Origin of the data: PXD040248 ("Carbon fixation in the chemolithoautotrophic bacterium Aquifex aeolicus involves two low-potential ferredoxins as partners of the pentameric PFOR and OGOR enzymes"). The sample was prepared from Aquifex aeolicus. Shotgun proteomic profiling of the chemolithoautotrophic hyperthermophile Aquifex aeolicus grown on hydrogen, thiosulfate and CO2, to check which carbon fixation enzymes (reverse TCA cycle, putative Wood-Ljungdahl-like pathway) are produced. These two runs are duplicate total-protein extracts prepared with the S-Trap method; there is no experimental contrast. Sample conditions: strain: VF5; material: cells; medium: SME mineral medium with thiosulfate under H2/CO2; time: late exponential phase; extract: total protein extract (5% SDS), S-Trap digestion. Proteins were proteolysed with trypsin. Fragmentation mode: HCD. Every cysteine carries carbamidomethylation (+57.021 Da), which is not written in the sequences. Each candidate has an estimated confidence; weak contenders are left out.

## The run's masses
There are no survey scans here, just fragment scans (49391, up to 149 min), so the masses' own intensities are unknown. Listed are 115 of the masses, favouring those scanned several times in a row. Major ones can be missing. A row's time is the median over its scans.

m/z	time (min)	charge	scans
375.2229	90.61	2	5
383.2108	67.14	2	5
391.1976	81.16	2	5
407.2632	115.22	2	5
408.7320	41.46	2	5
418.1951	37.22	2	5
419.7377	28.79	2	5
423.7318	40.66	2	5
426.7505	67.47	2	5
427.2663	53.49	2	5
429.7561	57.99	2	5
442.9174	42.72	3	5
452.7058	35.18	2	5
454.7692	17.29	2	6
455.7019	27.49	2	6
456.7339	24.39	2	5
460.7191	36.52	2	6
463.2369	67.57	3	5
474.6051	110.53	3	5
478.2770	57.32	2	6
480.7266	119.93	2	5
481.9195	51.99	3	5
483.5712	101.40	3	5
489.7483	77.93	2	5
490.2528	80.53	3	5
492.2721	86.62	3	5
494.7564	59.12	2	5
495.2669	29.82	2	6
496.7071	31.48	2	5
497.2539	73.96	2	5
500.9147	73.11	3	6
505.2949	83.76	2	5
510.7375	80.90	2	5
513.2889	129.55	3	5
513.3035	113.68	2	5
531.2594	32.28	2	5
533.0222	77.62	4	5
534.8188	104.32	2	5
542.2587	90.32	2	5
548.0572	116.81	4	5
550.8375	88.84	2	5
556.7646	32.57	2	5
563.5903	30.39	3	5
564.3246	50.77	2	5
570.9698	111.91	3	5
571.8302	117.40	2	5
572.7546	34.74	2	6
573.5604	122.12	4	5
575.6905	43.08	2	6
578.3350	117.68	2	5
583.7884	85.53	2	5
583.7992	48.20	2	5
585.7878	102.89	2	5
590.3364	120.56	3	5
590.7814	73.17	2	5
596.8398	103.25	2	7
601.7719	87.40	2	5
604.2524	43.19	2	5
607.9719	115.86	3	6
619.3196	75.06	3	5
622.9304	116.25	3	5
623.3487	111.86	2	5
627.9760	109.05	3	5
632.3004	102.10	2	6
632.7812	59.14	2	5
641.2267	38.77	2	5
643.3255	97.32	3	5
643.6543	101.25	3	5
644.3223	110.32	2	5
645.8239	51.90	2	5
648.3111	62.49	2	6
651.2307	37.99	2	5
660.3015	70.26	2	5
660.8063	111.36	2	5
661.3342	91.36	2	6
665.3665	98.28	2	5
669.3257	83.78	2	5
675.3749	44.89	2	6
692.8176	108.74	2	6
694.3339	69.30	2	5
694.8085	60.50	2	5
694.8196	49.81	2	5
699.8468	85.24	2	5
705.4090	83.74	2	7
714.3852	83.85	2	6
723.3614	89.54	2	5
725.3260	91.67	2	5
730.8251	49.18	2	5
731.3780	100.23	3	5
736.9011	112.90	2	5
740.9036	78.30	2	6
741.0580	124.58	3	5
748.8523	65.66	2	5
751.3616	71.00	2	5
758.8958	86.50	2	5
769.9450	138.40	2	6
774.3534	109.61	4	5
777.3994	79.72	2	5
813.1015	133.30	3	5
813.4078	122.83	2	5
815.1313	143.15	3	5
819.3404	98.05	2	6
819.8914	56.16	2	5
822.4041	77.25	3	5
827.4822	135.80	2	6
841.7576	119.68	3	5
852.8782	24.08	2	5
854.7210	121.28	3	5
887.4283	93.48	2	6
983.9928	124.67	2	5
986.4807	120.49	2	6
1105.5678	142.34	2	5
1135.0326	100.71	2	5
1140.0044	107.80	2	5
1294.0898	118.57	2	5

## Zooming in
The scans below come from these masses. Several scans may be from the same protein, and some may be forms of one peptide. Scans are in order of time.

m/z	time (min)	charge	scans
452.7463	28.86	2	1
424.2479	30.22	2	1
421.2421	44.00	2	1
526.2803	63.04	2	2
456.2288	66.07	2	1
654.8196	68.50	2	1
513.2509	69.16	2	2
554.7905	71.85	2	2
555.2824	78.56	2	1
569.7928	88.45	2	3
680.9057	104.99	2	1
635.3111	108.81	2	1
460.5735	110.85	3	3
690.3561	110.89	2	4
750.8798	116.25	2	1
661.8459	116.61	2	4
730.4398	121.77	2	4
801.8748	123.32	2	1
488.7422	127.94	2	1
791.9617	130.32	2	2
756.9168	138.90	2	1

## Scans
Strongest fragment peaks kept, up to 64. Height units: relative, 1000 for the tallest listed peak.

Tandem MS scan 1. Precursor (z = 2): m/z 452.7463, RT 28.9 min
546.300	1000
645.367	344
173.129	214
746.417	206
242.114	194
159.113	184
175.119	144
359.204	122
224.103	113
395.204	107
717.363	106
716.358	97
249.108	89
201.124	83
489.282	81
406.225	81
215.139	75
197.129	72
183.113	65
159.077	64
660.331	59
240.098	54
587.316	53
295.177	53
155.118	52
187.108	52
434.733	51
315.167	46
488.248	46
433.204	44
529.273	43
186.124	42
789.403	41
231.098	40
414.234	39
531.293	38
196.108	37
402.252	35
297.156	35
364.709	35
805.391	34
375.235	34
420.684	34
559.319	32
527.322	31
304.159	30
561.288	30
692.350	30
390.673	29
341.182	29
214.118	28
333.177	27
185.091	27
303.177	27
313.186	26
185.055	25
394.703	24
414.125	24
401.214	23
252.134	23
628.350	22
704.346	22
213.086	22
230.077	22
Potential peptides:
- GTTVGNSLR 99%
From: DNA-directed RNA polymerase subunit alpha (rpoA, O66483)
Matched peaks:
175.119 y1+ +R
375.235 y3+ +SL
489.282 y4+ +N
546.300 y5+ +G
645.367 y6+ +V
746.417 y7+ +T
159.077 b2+ +GT
529.273 y5-NH3+
364.709 y7-H2O++
242.114 b3-H2O+
341.182 b4-H2O+
173.129 internal-TV-CO
183.113 internal-TV-H2O
201.124 internal-TV
297.156 internal-NSL-H2O
315.167 internal-NSL

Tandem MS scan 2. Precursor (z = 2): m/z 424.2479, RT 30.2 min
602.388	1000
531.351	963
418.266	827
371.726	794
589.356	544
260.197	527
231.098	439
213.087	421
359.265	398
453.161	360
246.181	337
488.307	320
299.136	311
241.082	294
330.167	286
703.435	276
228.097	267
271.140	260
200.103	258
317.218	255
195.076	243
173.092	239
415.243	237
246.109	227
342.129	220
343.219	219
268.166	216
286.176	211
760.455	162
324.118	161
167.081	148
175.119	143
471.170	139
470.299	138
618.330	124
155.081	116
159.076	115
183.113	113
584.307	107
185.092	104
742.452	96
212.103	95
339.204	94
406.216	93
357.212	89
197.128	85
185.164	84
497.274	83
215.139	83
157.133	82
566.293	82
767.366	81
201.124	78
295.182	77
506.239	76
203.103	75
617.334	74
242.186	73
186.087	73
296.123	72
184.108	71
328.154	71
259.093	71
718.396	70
Potential peptides:
- SGTAITAVK 99%
From: DNA-directed RNA polymerase subunit alpha (rpoA, O66483)
Matched peaks:
246.181 y2+ +VK
317.218 y3+ +A
418.266 y4+ +T
531.351 y5+ +I
602.388 y6+ +A
703.435 y7+ +T
760.455 y8+ +G
246.109 b3+ +SGT
201.124 y4-NH3++
343.219 y7-H2O++
742.452 y8-H2O+
371.726 y8-H2O++
228.097 b3-H2O+
299.136 b4-H2O+
584.307 b7-H2O+
415.243 precursor-H2O++
155.081 internal-TA-H2O
159.076 internal-GT
173.092 internal-TA
197.128 internal-IT-H2O
215.139 internal-IT
268.166 internal-TAI-H2O
286.176 internal-TAI
357.212 internal-AITA

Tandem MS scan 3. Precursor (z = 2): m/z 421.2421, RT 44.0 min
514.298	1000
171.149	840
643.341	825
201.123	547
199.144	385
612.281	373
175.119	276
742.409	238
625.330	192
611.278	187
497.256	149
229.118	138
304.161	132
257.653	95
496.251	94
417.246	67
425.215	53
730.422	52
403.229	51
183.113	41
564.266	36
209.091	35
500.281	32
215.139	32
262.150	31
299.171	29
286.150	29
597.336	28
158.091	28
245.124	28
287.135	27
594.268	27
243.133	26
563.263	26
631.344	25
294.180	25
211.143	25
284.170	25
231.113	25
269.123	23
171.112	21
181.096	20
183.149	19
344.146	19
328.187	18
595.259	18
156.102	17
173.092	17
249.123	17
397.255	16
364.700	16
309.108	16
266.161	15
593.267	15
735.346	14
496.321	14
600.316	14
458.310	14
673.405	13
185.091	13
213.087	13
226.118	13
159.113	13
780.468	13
Potential peptides:
- VVEPLER 99%
From: DNA-directed RNA polymerase subunit alpha (rpoA, O66483)
Matched peaks:
175.119 y1+ +R
304.161 y2+ +E
417.246 y3+ +L
514.298 y4+ +P
257.653 y4++
643.341 y5+ +E
742.409 y6+ +V
199.144 b2+ +VV
328.187 b3+ +E
158.091 y1-NH3+
286.150 y2-H2O+
287.135 y2-NH3+
625.330 y5-H2O+
171.149 a2+
183.149 internal-PL-CO
201.123 internal-VE-CO
211.143 internal-PL
215.139 internal-LE-CO
229.118 internal-VE
243.133 internal-LE

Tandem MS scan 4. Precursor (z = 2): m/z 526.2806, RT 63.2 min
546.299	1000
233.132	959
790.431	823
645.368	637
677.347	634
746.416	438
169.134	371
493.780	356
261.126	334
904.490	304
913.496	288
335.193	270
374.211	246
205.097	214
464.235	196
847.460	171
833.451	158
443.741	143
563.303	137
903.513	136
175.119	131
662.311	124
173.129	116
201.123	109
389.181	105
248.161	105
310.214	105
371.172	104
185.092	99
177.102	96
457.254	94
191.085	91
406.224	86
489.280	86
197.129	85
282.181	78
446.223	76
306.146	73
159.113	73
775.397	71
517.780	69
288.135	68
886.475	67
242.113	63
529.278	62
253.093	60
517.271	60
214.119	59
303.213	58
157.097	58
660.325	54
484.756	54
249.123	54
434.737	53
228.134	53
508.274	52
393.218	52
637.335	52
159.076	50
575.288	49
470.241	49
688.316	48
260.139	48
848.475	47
Relative to scan 1, the neutral mass is about 147.07 Da heavier. The peaks in common include that scan's y1+, y4+, y5+, y6+ and y7+. Shifted by that mass: scan 1's b2+ to 306.146 (b3+ here).
Potential peptides:
- FGTTVGNSLR 99%
From: DNA-directed RNA polymerase subunit alpha (rpoA, O66483)
Matched peaks:
175.119 y1+ +R
489.280 y4+ +NSL
546.299 y5+ +G
645.368 y6+ +V
746.416 y7+ +T
847.460 y8+ +T
904.490 y9+ +G
205.097 b2+ +FG
306.146 b3+ +T
529.278 y5-NH3+
886.475 y9-H2O+
443.741 y9-H2O++
288.135 b3-H2O+
389.181 b4-H2O+
177.102 a2+
517.271 precursor-H2O++

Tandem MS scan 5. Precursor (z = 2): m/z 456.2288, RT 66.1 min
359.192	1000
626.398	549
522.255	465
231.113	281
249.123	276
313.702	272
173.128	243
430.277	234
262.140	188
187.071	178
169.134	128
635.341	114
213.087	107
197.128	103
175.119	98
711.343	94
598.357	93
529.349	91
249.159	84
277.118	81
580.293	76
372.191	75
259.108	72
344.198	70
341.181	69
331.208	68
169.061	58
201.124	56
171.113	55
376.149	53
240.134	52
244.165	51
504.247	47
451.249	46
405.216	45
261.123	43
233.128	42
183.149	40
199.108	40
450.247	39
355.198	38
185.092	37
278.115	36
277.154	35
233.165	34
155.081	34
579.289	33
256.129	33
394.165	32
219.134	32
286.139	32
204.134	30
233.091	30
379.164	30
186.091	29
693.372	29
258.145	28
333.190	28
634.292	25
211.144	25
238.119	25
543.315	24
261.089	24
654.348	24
Potential peptides:
- EFIYPDK 95%
From: DNA-directed RNA polymerase subunit alpha (rpoA, O66483)
Matched peaks:
262.140 y2+ +DK
359.192 y3+ +P
522.255 y4+ +Y
635.341 y5+ +I
277.118 b2+ +EF
341.181 y3-H2O+
504.247 y4-H2O+
259.108 b2-H2O+
372.191 b3-H2O+
249.123 a2+
376.149 internal-YPD

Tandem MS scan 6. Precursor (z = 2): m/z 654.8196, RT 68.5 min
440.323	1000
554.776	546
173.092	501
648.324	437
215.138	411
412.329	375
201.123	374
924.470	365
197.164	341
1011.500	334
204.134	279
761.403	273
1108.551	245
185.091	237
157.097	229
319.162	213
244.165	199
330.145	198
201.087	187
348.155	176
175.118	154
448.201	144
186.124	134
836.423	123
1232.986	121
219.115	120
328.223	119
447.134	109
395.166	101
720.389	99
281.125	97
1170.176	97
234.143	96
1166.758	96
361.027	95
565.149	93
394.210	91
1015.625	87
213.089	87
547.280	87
Potential peptides:
- AEPSYITVEN[Deamidated]GK 99%
From: Mannosyltransferase A (mtfA, O67183)
Matched peaks:
204.134 y2+ +GK
319.162 y3+ +N[Deamidated]
448.201 y4+ +E
547.280 y5+ +V
648.324 y6+ +T
761.403 y7+ +I
924.470 y8+ +Y
1011.500 y9+ +S
1108.551 y10+ +P
554.776 y10++
201.087 b2+ +AE
186.124 y2-H2O+
173.092 a2+
330.145 internal-PSY-H2O
348.155 internal-PSY

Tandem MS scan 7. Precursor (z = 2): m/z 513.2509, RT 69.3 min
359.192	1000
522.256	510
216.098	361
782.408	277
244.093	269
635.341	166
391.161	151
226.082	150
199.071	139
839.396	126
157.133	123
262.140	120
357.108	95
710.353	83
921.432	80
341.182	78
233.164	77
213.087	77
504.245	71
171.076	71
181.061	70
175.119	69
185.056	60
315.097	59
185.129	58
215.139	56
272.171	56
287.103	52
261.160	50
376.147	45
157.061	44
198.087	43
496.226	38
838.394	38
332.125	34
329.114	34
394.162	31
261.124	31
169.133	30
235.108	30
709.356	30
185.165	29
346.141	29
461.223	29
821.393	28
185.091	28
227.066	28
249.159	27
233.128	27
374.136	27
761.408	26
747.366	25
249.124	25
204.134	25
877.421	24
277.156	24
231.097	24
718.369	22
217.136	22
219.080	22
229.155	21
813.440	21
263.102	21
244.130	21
Relative to scan 5, the neutral mass is about 114.04 Da heavier. The peaks in common include that scan's y2+, y3+, y4+ and y5+. Moved by the same mass: that scan's b2+ to 391.161 (b3+ here).
Potential peptides:
- NEFIYPDK 99%
From: DNA-directed RNA polymerase subunit alpha (rpoA, O66483)
Matched peaks:
262.140 y2+ +DK
359.192 y3+ +P
522.256 y4+ +Y
635.341 y5+ +I
782.408 y6+ +F
244.093 b2+ +NE
391.161 b3+ +F
504.245 b4+ +I
244.130 y2-H2O+
341.182 y3-H2O+
226.082 b2-H2O+
227.066 b2-NH3+
374.136 b3-NH3+
216.098 a2+
185.091 internal-PD-CO
213.087 internal-PD
233.128 internal-YP-CO
233.164 internal-FI-CO
249.159 internal-IY-CO
261.124 internal-YP
261.160 internal-FI
277.156 internal-IY

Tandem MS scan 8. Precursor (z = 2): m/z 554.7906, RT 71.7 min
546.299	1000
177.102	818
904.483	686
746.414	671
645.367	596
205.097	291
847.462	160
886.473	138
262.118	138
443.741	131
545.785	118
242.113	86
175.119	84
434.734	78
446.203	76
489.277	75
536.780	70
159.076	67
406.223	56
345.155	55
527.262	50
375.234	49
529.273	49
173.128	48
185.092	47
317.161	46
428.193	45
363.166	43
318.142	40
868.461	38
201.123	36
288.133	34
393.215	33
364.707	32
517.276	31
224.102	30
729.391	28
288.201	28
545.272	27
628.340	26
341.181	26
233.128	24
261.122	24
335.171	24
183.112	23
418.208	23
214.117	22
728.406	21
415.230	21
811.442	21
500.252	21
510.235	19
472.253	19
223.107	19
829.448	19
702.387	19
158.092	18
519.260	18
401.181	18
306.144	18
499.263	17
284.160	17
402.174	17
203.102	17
Compared with scan 4, the neutral mass is about 57.02 Da heavier. Shared peaks include scan 4's y1+, y4+, y5+, y6+, y7+, y8+ and y9+. Shifted by that mass: that scan's b2+ to 262.118 (b3+ here), b3+ to 363.166 (b4+ here).
Potential peptides:
- GFGTTVGNSLR 99%
From: DNA-directed RNA polymerase subunit alpha (rpoA, O66483)
Matched peaks:
175.119 y1+ +R
288.201 y2+ +L
375.234 y3+ +S
489.277 y4+ +N
546.299 y5+ +G
645.367 y6+ +V
746.414 y7+ +T
847.462 y8+ +T
904.483 y9+ +G
205.097 b2+ +GF
262.118 b3+ +G
363.166 b4+ +T
158.092 y1-NH3+
472.253 y4-NH3+
529.273 y5-NH3+
628.340 y6-NH3+
728.406 y7-H2O+
729.391 y7-NH3+
364.707 y7-H2O++
829.448 y8-H2O+
415.230 y8-H2O++
886.473 y9-H2O+
443.741 y9-H2O++
517.276 y10-H2O++
345.155 b4-H2O+
446.203 b5-H2O+
545.272 b6-H2O+
177.102 a2+
335.171 a4+
545.785 precursor-H2O++
159.076 internal-GT
173.128 internal-TV-CO
183.112 internal-TV-H2O
185.092 internal-TT-H2O
201.123 internal-TV
203.102 internal-TT
288.133 internal-FGT-H2O
306.144 internal-FGT

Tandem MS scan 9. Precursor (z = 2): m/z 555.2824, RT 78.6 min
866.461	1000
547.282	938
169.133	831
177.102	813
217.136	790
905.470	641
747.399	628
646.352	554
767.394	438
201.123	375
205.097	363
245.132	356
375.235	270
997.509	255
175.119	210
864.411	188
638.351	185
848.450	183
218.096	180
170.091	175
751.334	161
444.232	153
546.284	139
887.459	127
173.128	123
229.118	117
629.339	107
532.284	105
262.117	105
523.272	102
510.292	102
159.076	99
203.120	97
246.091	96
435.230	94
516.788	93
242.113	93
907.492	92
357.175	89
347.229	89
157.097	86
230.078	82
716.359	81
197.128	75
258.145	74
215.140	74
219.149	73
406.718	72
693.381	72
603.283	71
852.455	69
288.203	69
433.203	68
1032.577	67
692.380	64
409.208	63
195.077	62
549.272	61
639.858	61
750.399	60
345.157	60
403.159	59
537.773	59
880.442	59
Compared with scan 8, the neutral mass is about 0.98 Da heavier. The peaks in common include that scan's b2+, b3+, y1+, y2+ and y3+. Shifted by that mass: that scan's y5+ to 547.282, y6+ to 646.352, y7+ to 747.399, y8+ to 848.450, y9+ to 905.470.
Potential peptides:
- GFGTTVGN[Deamidated]SLR 98%
From: DNA-directed RNA polymerase subunit alpha (rpoA, O66483)
Matched peaks:
175.119 y1+ +R
288.203 y2+ +L
375.235 y3+ +S
547.282 y5+ +GN[Deamidated]
646.352 y6+ +V
747.399 y7+ +T
848.450 y8+ +T
905.470 y9+ +G
205.097 b2+ +GF
262.117 b3+ +G
887.459 y9-H2O+
444.232 y9-H2O++
345.157 b4-H2O+
177.102 a2+
258.145 internal-TVG

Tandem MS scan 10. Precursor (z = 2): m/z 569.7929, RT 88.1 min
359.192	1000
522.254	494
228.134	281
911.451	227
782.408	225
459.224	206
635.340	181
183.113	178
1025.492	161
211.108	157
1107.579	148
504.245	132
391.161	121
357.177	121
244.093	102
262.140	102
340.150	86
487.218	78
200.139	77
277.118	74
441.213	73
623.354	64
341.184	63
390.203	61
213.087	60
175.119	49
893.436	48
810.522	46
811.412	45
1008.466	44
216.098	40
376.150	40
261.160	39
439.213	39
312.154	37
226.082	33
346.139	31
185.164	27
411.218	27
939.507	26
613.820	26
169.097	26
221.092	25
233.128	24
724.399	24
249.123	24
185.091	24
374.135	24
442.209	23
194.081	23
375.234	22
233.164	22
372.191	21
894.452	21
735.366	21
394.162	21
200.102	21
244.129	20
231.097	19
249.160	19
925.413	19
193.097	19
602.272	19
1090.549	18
Compared with scan 7, the neutral mass is about 113.08 Da heavier. Recurring here: that scan's y2+, y3+, y4+, y5+ and y6+. Moved by the same mass: scan 7's b2+ to 357.177 (b3+ here), b3+ to 504.245 (b4+ here).
Potential peptides:
- LNEFIYPDK 99%
From: DNA-directed RNA polymerase subunit alpha (rpoA, O66483)
Matched peaks:
262.140 y2+ +DK
359.192 y3+ +P
522.254 y4+ +Y
635.340 y5+ +I
782.408 y6+ +F
911.451 y7+ +E
1025.492 y8+ +N
228.134 b2+ +LN
357.177 b3+ +E
504.245 b4+ +F
244.129 y2-H2O+
341.184 y3-H2O+
893.436 y7-H2O+
1008.466 y8-NH3+
211.108 b2-NH3+
340.150 b3-NH3+
487.218 b4-NH3+
200.139 a2+
185.091 internal-PD-CO
213.087 internal-PD
216.098 internal-NE-CO
226.082 internal-NE-H2O
233.164 internal-FI-CO
244.093 internal-NE
249.123 internal-EF-CO
261.160 internal-FI
277.118 internal-EF
372.191 internal-EFI-H2O
376.150 internal-YPD
390.203 internal-EFI
391.161 internal-NEF

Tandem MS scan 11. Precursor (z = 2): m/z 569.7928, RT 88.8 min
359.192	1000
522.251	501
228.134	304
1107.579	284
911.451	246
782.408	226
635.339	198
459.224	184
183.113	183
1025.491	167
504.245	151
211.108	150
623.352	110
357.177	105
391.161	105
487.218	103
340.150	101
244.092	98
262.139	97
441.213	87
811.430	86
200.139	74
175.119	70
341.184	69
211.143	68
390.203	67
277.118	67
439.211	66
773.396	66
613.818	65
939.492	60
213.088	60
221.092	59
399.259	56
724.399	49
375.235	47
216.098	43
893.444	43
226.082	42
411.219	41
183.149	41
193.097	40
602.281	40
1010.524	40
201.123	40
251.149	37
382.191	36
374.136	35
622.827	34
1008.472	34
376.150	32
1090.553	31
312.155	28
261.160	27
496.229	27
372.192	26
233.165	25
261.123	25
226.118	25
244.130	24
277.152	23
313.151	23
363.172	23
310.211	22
Same precursor as scan 10. Shared peaks include that scan's b4+, y2+, y3+, y4+, y5+, y6+, y7+ and y8+.
Potential peptides:
- LNEFIYPDK 99%
From: DNA-directed RNA polymerase subunit alpha (rpoA, O66483)
Matched peaks:
262.139 y2+ +DK
359.192 y3+ +P
522.251 y4+ +Y
635.339 y5+ +I
782.408 y6+ +F
911.451 y7+ +E
1025.491 y8+ +N
228.134 b2+ +LN
357.177 b3+ +E
504.245 b4+ +F
244.130 y2-H2O+
341.184 y3-H2O+
893.444 y7-H2O+
1008.472 y8-NH3+
211.108 b2-NH3+
340.150 b3-NH3+
487.218 b4-NH3+
200.139 a2+
213.088 internal-PD
216.098 internal-NE-CO
226.082 internal-NE-H2O
233.165 internal-FI-CO
244.092 internal-NE
261.123 internal-YP
261.160 internal-FI
277.118 internal-EF
277.152 internal-IY
372.192 internal-EFI-H2O
376.150 internal-YPD
390.203 internal-EFI
391.161 internal-NEF

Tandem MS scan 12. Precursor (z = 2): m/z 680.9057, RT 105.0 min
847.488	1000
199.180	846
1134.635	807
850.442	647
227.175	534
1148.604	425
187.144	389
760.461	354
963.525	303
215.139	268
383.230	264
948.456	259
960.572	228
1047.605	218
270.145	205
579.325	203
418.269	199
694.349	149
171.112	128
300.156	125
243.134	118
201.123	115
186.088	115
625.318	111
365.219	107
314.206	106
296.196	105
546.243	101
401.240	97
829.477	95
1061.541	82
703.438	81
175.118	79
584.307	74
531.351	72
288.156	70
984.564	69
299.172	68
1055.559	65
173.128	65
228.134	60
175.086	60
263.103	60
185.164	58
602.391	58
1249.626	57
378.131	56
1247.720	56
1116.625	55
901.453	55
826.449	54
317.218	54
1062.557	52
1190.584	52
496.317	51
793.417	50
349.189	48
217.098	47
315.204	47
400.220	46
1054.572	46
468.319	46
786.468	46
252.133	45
Compared with scan 2, the neutral mass is about 513.32 Da heavier. Recurring here: scan 2's y3+, y4+, y5+, y6+, y7+ and y8+.
Potential peptides:
- LLSSISGTAITAVK 99%
From: DNA-directed RNA polymerase subunit alpha (rpoA, O66483)
Matched peaks:
317.218 y3+ +AVK
418.269 y4+ +T
531.351 y5+ +I
602.391 y6+ +A
703.438 y7+ +T
760.461 y8+ +G
847.488 y9+ +S
960.572 y10+ +I
1047.605 y11+ +S
1134.635 y12+ +S
1247.720 y13+ +L
227.175 b2+ +LL
314.206 b3+ +S
401.240 b4+ +S
829.477 y9-H2O+
1116.625 y12-H2O+
296.196 b3-H2O+
383.230 b4-H2O+
496.317 b5-H2O+
199.180 a2+
171.112 internal-AV
173.128 internal-LS-CO
187.144 internal-IT-CO
201.123 internal-LS
215.139 internal-IT
270.145 internal-LSS-H2O
288.156 internal-LSS

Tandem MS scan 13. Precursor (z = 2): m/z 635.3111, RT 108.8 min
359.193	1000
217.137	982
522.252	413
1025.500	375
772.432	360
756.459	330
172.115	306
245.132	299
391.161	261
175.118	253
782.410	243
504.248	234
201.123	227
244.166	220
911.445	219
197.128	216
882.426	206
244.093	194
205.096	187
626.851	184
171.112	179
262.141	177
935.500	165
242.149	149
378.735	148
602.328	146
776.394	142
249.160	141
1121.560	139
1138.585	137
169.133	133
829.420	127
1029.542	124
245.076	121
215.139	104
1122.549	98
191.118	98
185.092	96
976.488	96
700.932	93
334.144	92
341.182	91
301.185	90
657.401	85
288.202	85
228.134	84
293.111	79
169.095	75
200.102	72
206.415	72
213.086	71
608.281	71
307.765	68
Against scan 10, the neutral mass is about 131.04 Da heavier. Recurring here: that scan's y2+, y3+, y4+, y6+ and y8+.
Potential peptides:
- MLNEFIYPDK 99%
From: DNA-directed RNA polymerase subunit alpha (rpoA, O66483)
Matched peaks:
262.141 y2+ +DK
359.193 y3+ +P
522.252 y4+ +Y
782.410 y6+ +FI
1025.500 y8+ +NE
1138.585 y9+ +L
245.132 b2+ +ML
911.445 b7+
341.182 y3-H2O+
504.248 y4-H2O+
1121.560 y9-NH3+
217.137 a2+
185.092 internal-PD-CO
213.086 internal-PD
228.134 internal-LN
244.093 internal-NE
391.161 internal-NEF

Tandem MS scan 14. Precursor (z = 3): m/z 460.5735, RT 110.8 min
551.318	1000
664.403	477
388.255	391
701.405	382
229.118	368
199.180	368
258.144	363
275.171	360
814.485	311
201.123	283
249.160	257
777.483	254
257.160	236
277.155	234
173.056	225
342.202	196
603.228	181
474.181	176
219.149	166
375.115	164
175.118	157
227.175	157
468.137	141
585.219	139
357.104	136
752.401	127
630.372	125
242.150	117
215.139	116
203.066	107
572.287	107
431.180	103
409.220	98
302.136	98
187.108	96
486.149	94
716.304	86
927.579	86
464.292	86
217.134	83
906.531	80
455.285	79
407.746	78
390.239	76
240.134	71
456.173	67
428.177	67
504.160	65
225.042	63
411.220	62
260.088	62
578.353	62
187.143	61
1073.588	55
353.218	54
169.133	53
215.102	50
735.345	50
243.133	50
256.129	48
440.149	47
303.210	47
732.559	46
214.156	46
Potential peptides:
- GDSDVEILYLQK 99%
From: DNA-directed RNA polymerase subunit alpha (rpoA, O66483)
Matched peaks:
275.171 y2+ +QK
388.255 y3+ +L
551.318 y4+ +Y
664.403 y5+ +L
777.483 y6+ +I
906.531 y7+ +E
173.056 b2+ +GD
260.088 b3+ +S
375.115 b4+ +D
474.181 b5+ +V
603.228 b6+ +E
716.304 b7+ +I
257.160 y2-H2O+
258.144 y2-NH3+
357.104 b4-H2O+
456.173 b5-H2O+
585.219 b6-H2O+
187.108 internal-DV-CO
201.123 internal-VE-CO
203.066 internal-DS
214.156 internal-LQ-CO
215.102 internal-DV
215.139 internal-EI-CO
229.118 internal-VE
242.150 internal-LQ
243.133 internal-EI
249.160 internal-LY-CO
277.155 internal-LY
302.136 internal-SDV
390.239 internal-ILY
431.180 internal-SDVE
Likely co-fragmented peptide: IIDLLIANVNKR [z=3] - y1+ 175.118, b2+ 227.175, b3+ 342.202, b4+ 455.285, y5+ 630.372, y6+ 701.405, y7+ 814.485, y8+ 927.579

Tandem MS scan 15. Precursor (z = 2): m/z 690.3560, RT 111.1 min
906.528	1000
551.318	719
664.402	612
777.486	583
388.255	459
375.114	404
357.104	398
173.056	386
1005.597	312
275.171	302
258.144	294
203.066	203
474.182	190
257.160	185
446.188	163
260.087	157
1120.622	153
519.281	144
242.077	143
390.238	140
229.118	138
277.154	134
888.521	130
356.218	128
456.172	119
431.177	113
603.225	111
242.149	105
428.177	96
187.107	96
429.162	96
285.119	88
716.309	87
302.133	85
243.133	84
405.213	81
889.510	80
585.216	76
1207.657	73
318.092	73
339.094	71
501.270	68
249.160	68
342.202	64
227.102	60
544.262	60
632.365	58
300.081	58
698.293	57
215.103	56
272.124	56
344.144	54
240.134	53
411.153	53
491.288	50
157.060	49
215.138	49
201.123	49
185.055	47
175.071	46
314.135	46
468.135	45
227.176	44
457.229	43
The same neutral mass as scan 14, in a different charge state and at about the same time. The peaks in common include scan 14's b6+, b7+, y2+, y3+, y4+, y5+, y6+ and y7+.
Potential peptides:
- GDSDVEILYLQK 99%
From: DNA-directed RNA polymerase subunit alpha (rpoA, O66483)
Matched peaks:
275.171 y2+ +QK
388.255 y3+ +L
551.318 y4+ +Y
664.402 y5+ +L
777.486 y6+ +I
906.528 y7+ +E
1005.597 y8+ +V
1120.622 y9+ +D
1207.657 y10+ +S
173.056 b2+ +GD
260.087 b3+ +S
375.114 b4+ +D
474.182 b5+ +V
603.225 b6+ +E
716.309 b7+ +I
257.160 y2-H2O+
258.144 y2-NH3+
888.521 y7-H2O+
889.510 y7-NH3+
242.077 b3-H2O+
357.104 b4-H2O+
456.172 b5-H2O+
585.216 b6-H2O+
698.293 b7-H2O+
446.188 a5+
175.071 internal-DS-CO
185.055 internal-DS-H2O
187.107 internal-DV-CO
201.123 internal-VE-CO
203.066 internal-DS
215.103 internal-DV
215.138 internal-EI-CO
227.176 internal-IL
229.118 internal-VE
242.149 internal-LQ
243.133 internal-EI
249.160 internal-LY-CO
277.154 internal-LY
300.081 internal-DSD-H2O
302.133 internal-SDV
318.092 internal-DSD
342.202 internal-VEI
344.144 internal-DVE
356.218 internal-EIL
390.238 internal-ILY
405.213 internal-YLQ
431.177 internal-SDVE
457.229 internal-DVEI
519.281 internal-EILY

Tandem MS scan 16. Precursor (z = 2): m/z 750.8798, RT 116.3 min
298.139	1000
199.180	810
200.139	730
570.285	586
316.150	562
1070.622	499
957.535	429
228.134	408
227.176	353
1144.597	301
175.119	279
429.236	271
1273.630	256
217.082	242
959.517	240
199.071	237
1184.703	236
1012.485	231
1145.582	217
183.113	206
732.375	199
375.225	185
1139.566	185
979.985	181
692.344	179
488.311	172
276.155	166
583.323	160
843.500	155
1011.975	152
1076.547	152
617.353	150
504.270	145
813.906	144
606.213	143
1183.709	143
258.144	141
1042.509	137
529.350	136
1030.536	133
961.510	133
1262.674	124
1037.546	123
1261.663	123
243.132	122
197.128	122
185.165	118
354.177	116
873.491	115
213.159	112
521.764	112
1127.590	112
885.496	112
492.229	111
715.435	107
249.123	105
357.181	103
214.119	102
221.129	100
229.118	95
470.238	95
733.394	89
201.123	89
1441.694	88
Potential peptides:
- NLENANLDLLDEK 99%
From: Mannosyltransferase A (mtfA, O67183)
Matched peaks:
276.155 y2+ +EK
504.270 y4+ +LD
617.353 y5+ +L
732.375 y6+ +D
959.517 y8+ +NL
1030.536 y9+ +A
1144.597 y10+ +N
1273.630 y11+ +E
228.134 b2+ +NL
357.181 b3+ +E
258.144 y2-H2O+
200.139 a2+
Likely co-fragmented peptide: DTVIINQNLIVEK [z=2] - b2+ 217.082, b3+ 316.150, y3+ 375.225, b4+ 429.236, y4+ 488.311, y6+ 715.435, y7+ 843.500, y8+ 957.535, y9+ 1070.622, y10+ 1183.709

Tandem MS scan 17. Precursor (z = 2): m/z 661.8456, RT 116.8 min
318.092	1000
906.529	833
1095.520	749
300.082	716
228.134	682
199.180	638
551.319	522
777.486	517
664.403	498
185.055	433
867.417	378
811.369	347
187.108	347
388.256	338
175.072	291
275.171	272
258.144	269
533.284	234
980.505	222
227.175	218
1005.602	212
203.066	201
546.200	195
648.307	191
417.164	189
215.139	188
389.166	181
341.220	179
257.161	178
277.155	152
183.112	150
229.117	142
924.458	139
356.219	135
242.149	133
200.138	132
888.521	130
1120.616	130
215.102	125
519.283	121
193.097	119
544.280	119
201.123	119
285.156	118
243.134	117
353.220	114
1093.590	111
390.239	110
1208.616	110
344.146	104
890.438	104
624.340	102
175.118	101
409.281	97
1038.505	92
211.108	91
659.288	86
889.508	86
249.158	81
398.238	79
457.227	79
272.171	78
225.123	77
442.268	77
Compared with scan 15, the neutral mass is about 57.02 Da lighter. Recurring here: that scan's y2+, y3+, y4+, y5+, y6+, y7+, y8+ and y9+. Moved by the same mass: scan 15's b3+ to 203.066 (b2+ here), b4+ to 318.092 (b3+ here), b5+ to 417.164 (b4+ here), b6+ to 546.200 (b5+ here), b7+ to 659.288 (b6+ here).
Potential peptides:
- DSDVEILYLQK 99%
From: DNA-directed RNA polymerase subunit alpha (rpoA, O66483)
Matched peaks:
275.171 y2+ +QK
388.256 y3+ +L
551.319 y4+ +Y
664.403 y5+ +L
777.486 y6+ +I
906.529 y7+ +E
1005.602 y8+ +V
1120.616 y9+ +D
203.066 b2+ +DS
318.092 b3+ +D
417.164 b4+ +V
546.200 b5+ +E
659.288 b6+ +I
257.161 y2-H2O+
258.144 y2-NH3+
888.521 y7-H2O+
889.508 y7-NH3+
185.055 b2-H2O+
300.082 b3-H2O+
175.072 a2+
389.166 a4+
187.108 internal-DV-CO
199.180 internal-IL-CO
201.123 internal-VE-CO
211.108 internal-VE-H2O
215.102 internal-DV
215.139 internal-EI-CO
225.123 internal-EI-H2O
227.175 internal-IL
229.117 internal-VE
242.149 internal-LQ
243.134 internal-EI
249.158 internal-LY-CO
277.155 internal-LY
344.146 internal-DVE
356.219 internal-EIL
390.239 internal-ILY
457.227 internal-DVEI
519.283 internal-EILY

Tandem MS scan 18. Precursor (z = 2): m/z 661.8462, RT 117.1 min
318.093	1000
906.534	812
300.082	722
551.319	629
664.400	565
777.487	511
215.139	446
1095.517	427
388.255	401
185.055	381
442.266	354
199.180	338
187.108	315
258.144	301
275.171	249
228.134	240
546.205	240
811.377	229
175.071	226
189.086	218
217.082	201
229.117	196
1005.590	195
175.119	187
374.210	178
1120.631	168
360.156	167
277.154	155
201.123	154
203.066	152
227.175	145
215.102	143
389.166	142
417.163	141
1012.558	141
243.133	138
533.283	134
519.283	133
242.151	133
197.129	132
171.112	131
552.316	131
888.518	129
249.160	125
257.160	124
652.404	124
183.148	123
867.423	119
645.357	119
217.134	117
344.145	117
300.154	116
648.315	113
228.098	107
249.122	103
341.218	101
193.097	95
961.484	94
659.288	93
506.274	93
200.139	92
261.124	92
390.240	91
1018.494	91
Same precursor as scan 17 and at about the same time. The peaks in common include that scan's y2+, y3+, y4+, y5+, y6+, y7+, y8+ and y9+.
Potential peptides:
- DSDVEILYLQK 99%
From: DNA-directed RNA polymerase subunit alpha (rpoA, O66483)
Matched peaks:
275.171 y2+ +QK
388.255 y3+ +L
551.319 y4+ +Y
664.400 y5+ +L
777.487 y6+ +I
906.534 y7+ +E
1005.590 y8+ +V
1120.631 y9+ +D
203.066 b2+ +DS
318.093 b3+ +D
417.163 b4+ +V
546.205 b5+ +E
659.288 b6+ +I
257.160 y2-H2O+
258.144 y2-NH3+
888.518 y7-H2O+
185.055 b2-H2O+
300.082 b3-H2O+
175.071 a2+
389.166 a4+
187.108 internal-DV-CO
199.180 internal-IL-CO
201.123 internal-VE-CO
215.102 internal-DV
215.139 internal-EI-CO
227.175 internal-IL
229.117 internal-VE
242.151 internal-LQ
243.133 internal-EI
249.160 internal-LY-CO
277.154 internal-LY
344.145 internal-DVE
390.240 internal-ILY
519.283 internal-EILY

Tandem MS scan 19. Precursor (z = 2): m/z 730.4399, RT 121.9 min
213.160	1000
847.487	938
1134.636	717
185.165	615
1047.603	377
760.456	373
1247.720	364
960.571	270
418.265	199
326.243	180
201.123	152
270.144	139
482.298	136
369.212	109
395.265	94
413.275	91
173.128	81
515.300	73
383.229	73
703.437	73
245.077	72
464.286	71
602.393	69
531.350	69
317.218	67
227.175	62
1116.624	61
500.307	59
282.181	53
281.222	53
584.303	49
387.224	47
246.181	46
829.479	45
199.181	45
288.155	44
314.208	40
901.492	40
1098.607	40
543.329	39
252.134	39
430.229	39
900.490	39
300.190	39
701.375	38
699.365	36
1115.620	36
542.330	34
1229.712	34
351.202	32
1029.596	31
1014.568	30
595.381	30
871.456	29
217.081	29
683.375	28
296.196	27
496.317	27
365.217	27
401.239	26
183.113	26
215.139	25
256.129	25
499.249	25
Relative to scan 12, the neutral mass is about 99.07 Da heavier. The peaks in common include that scan's y5+, y7+, y8+, y9+, y10+, y11+, y12+ and y13+. Shifted by that mass: that scan's b2+ to 326.243 (b3+ here), b3+ to 413.275 (b4+ here), b4+ to 500.307 (b5+ here).
Potential peptides:
- VLLSSISGTAITAVK 99%
From: DNA-directed RNA polymerase subunit alpha (rpoA, O66483)
Matched peaks:
246.181 y2+ +VK
317.218 y3+ +A
418.265 y4+ +T
531.350 y5+ +I
703.437 y7+ +TA
760.456 y8+ +G
847.487 y9+ +S
960.571 y10+ +I
1047.603 y11+ +S
1134.636 y12+ +S
1247.720 y13+ +L
213.160 b2+ +VL
326.243 b3+ +L
413.275 b4+ +S
500.307 b5+ +S
300.190 y3-NH3+
401.239 y4-NH3+
829.479 y9-H2O+
1029.596 y11-H2O+
515.300 y11-H2O++
1116.624 y12-H2O+
1229.712 y13-H2O+
395.265 b4-H2O+
482.298 b5-H2O+
595.381 b6-H2O+
185.165 a2+
173.128 internal-LS-CO
183.113 internal-LS-H2O
199.181 internal-LL-CO
201.123 internal-LS
215.139 internal-IT
227.175 internal-LL
270.144 internal-LSS-H2O
288.155 internal-LSS
296.196 internal-LLS-H2O
314.208 internal-LLS
387.224 internal-TAIT

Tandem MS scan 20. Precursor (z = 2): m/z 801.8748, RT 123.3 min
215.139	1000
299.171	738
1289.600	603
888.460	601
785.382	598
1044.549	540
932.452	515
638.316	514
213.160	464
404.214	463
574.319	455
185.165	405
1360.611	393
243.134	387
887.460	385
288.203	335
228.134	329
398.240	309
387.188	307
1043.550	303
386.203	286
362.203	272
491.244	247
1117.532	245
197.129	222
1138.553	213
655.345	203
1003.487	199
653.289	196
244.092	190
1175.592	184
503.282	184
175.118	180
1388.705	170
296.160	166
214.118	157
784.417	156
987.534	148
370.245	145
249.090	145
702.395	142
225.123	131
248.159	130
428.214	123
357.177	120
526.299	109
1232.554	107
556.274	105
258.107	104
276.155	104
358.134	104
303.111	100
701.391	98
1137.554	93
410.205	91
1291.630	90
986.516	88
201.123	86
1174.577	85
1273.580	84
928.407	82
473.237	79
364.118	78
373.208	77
Potential peptides:
- EIAGDNAFFFENTK 99%
From: Mannosyltransferase A (mtfA, O67183)
Matched peaks:
248.159 y2+ +TK
362.203 y3+ +N
491.244 y4+ +E
638.316 y5+ +F
785.382 y6+ +F
932.452 y7+ +F
1003.487 y8+ +A
1117.532 y9+ +N
1232.554 y10+ +D
1360.611 y12+ +AG
243.134 b2+ +EI
473.237 y4-H2O+
225.123 b2-H2O+
296.160 b3-H2O+
653.289 b7-H2O+
215.139 a2+
244.092 internal-AGD
357.177 internal-IAGD
358.134 internal-AGDN

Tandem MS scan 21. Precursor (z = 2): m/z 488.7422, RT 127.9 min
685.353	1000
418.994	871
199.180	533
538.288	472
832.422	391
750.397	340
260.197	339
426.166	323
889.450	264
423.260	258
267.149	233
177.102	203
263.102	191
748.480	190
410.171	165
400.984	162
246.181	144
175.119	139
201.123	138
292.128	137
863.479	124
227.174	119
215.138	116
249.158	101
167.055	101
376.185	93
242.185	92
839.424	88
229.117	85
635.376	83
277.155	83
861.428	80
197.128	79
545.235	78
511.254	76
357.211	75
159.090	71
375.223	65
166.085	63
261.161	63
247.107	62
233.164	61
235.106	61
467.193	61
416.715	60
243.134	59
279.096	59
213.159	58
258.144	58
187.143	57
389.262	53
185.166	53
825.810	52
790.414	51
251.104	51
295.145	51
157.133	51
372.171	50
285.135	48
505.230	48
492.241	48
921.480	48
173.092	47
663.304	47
Potential peptides:
- SGFFDYLK 99%
From: Mannosyltransferase A (mtfA, O67183)
Matched peaks:
260.197 y2+ +LK
423.260 y3+ +Y
538.288 y4+ +D
685.353 y5+ +F
832.422 y6+ +F
416.715 y6++
889.450 y7+ +G
292.128 b3+ +SGF
242.185 y2-H2O+
410.171 internal-FFD
426.166 internal-FDY
467.193 internal-GFFD

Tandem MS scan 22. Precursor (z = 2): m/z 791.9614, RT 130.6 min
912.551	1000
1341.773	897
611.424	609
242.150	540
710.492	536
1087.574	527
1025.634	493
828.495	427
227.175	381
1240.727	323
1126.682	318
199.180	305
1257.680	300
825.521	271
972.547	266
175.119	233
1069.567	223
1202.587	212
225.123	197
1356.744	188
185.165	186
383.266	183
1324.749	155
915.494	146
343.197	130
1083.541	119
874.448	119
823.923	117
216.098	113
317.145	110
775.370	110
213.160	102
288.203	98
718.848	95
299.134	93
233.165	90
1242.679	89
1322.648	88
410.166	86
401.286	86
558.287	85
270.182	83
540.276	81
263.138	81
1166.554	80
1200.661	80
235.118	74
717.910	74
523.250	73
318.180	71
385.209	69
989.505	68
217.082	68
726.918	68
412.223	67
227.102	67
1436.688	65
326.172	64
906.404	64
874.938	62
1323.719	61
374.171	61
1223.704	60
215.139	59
Potential peptides:
- IQTNTLSDVPLLIR 99%
From: Mannosyltransferase A (mtfA, O67183)
Matched peaks:
175.119 y1+ +R
288.203 y2+ +I
401.286 y3+ +L
611.424 y5+ +PL
710.492 y6+ +V
825.521 y7+ +D
912.551 y8+ +S
1025.634 y9+ +L
1126.682 y10+ +T
1240.727 y11+ +N
1341.773 y12+ +T
242.150 b2+ +IQ
343.197 b3+ +T
558.287 b5+ +NT
1223.704 y11-NH3+
1324.749 y12-NH3+
225.123 b2-NH3+
326.172 b3-NH3+
540.276 b5-H2O+
215.139 internal-TL
216.098 internal-TN
299.134 internal-TNT-H2O
317.145 internal-TNT
Likely co-fragmented peptide: IIVGIDGSPASLIATR [z=2] - b2+ 227.175, b4+ 383.266, y8+ 828.495, y10+ 972.547, y11+ 1087.574, y12+ 1200.661, y13+ 1257.680, y14+ 1356.744

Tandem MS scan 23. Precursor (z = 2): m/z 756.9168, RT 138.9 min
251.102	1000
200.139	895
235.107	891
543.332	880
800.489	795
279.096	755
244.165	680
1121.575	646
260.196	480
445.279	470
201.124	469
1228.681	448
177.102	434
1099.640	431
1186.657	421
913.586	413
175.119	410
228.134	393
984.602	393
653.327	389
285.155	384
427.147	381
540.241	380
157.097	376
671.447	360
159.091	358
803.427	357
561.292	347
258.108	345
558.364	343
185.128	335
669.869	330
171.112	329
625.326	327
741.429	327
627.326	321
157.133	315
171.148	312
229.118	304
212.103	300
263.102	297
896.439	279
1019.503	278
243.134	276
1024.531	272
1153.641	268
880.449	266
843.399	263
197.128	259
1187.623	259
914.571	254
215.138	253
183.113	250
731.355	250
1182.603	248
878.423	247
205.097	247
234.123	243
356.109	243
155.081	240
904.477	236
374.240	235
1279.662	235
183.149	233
Potential peptides:
- GVQEDAIELIANLK 99%
From: DNA-directed RNA polymerase subunit alpha (rpoA, O66483)
Matched peaks:
260.196 y2+ +LK
374.240 y3+ +N
445.279 y4+ +A
558.364 y5+ +I
671.447 y6+ +L
800.489 y7+ +E
913.586 y8+ +I
984.602 y9+ +A
1099.640 y10+ +D
1228.681 y11+ +E
157.097 b2+ +GV
285.155 b3+ +Q
669.869 y12-H2O++
1121.575 b11-H2O+

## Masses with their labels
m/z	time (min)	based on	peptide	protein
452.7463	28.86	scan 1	GTTVGNSLR	rpoA
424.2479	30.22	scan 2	SGTAITAVK	rpoA
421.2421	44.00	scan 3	VVEPLER	rpoA
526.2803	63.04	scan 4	FGTTVGNSLR	rpoA
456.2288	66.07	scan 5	EFIYPDK	rpoA
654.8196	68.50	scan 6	AEPSYITVEN[Deamidated]GK	mtfA
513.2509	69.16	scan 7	NEFIYPDK	rpoA
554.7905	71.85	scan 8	GFGTTVGNSLR	rpoA
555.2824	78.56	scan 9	GFGTTVGN[Deamidated]SLR	rpoA
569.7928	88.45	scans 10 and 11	LNEFIYPDK	rpoA
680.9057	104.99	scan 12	LLSSISGTAITAVK	rpoA
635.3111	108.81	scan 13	MLNEFIYPDK	rpoA
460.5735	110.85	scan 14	GDSDVEILYLQK	rpoA
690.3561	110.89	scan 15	GDSDVEILYLQK	rpoA
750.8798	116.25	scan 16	NLENANLDLLDEK	mtfA
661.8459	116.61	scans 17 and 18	DSDVEILYLQK	rpoA
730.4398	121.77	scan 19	VLLSSISGTAITAVK	rpoA
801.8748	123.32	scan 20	EIAGDNAFFFENTK	mtfA
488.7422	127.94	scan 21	SGFFDYLK	mtfA
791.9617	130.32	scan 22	IQTNTLSDVPLLIR	mtfA
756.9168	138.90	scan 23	GVQEDAIELIANLK	rpoA

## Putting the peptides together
- Scans 1, 2, 3, 4, 5, 7, 8, 9, 10, 11, 12, 13, 14, 15, 17, 18, 19 and 23: 14 peptides of DNA-directed RNA polymerase subunit alpha (rpoA, O66483). These scans cover residues 1-10, 24-41, 43-57, 70-83 and 91-102 of its 317 residues.
- Scans 6, 16, 20, 21 and 22: 5 peptides of Mannosyltransferase A (mtfA, O67183). These scans cover residues 74-86, 241-252, 268-281, 302-309 and 527-540 of its 588 residues.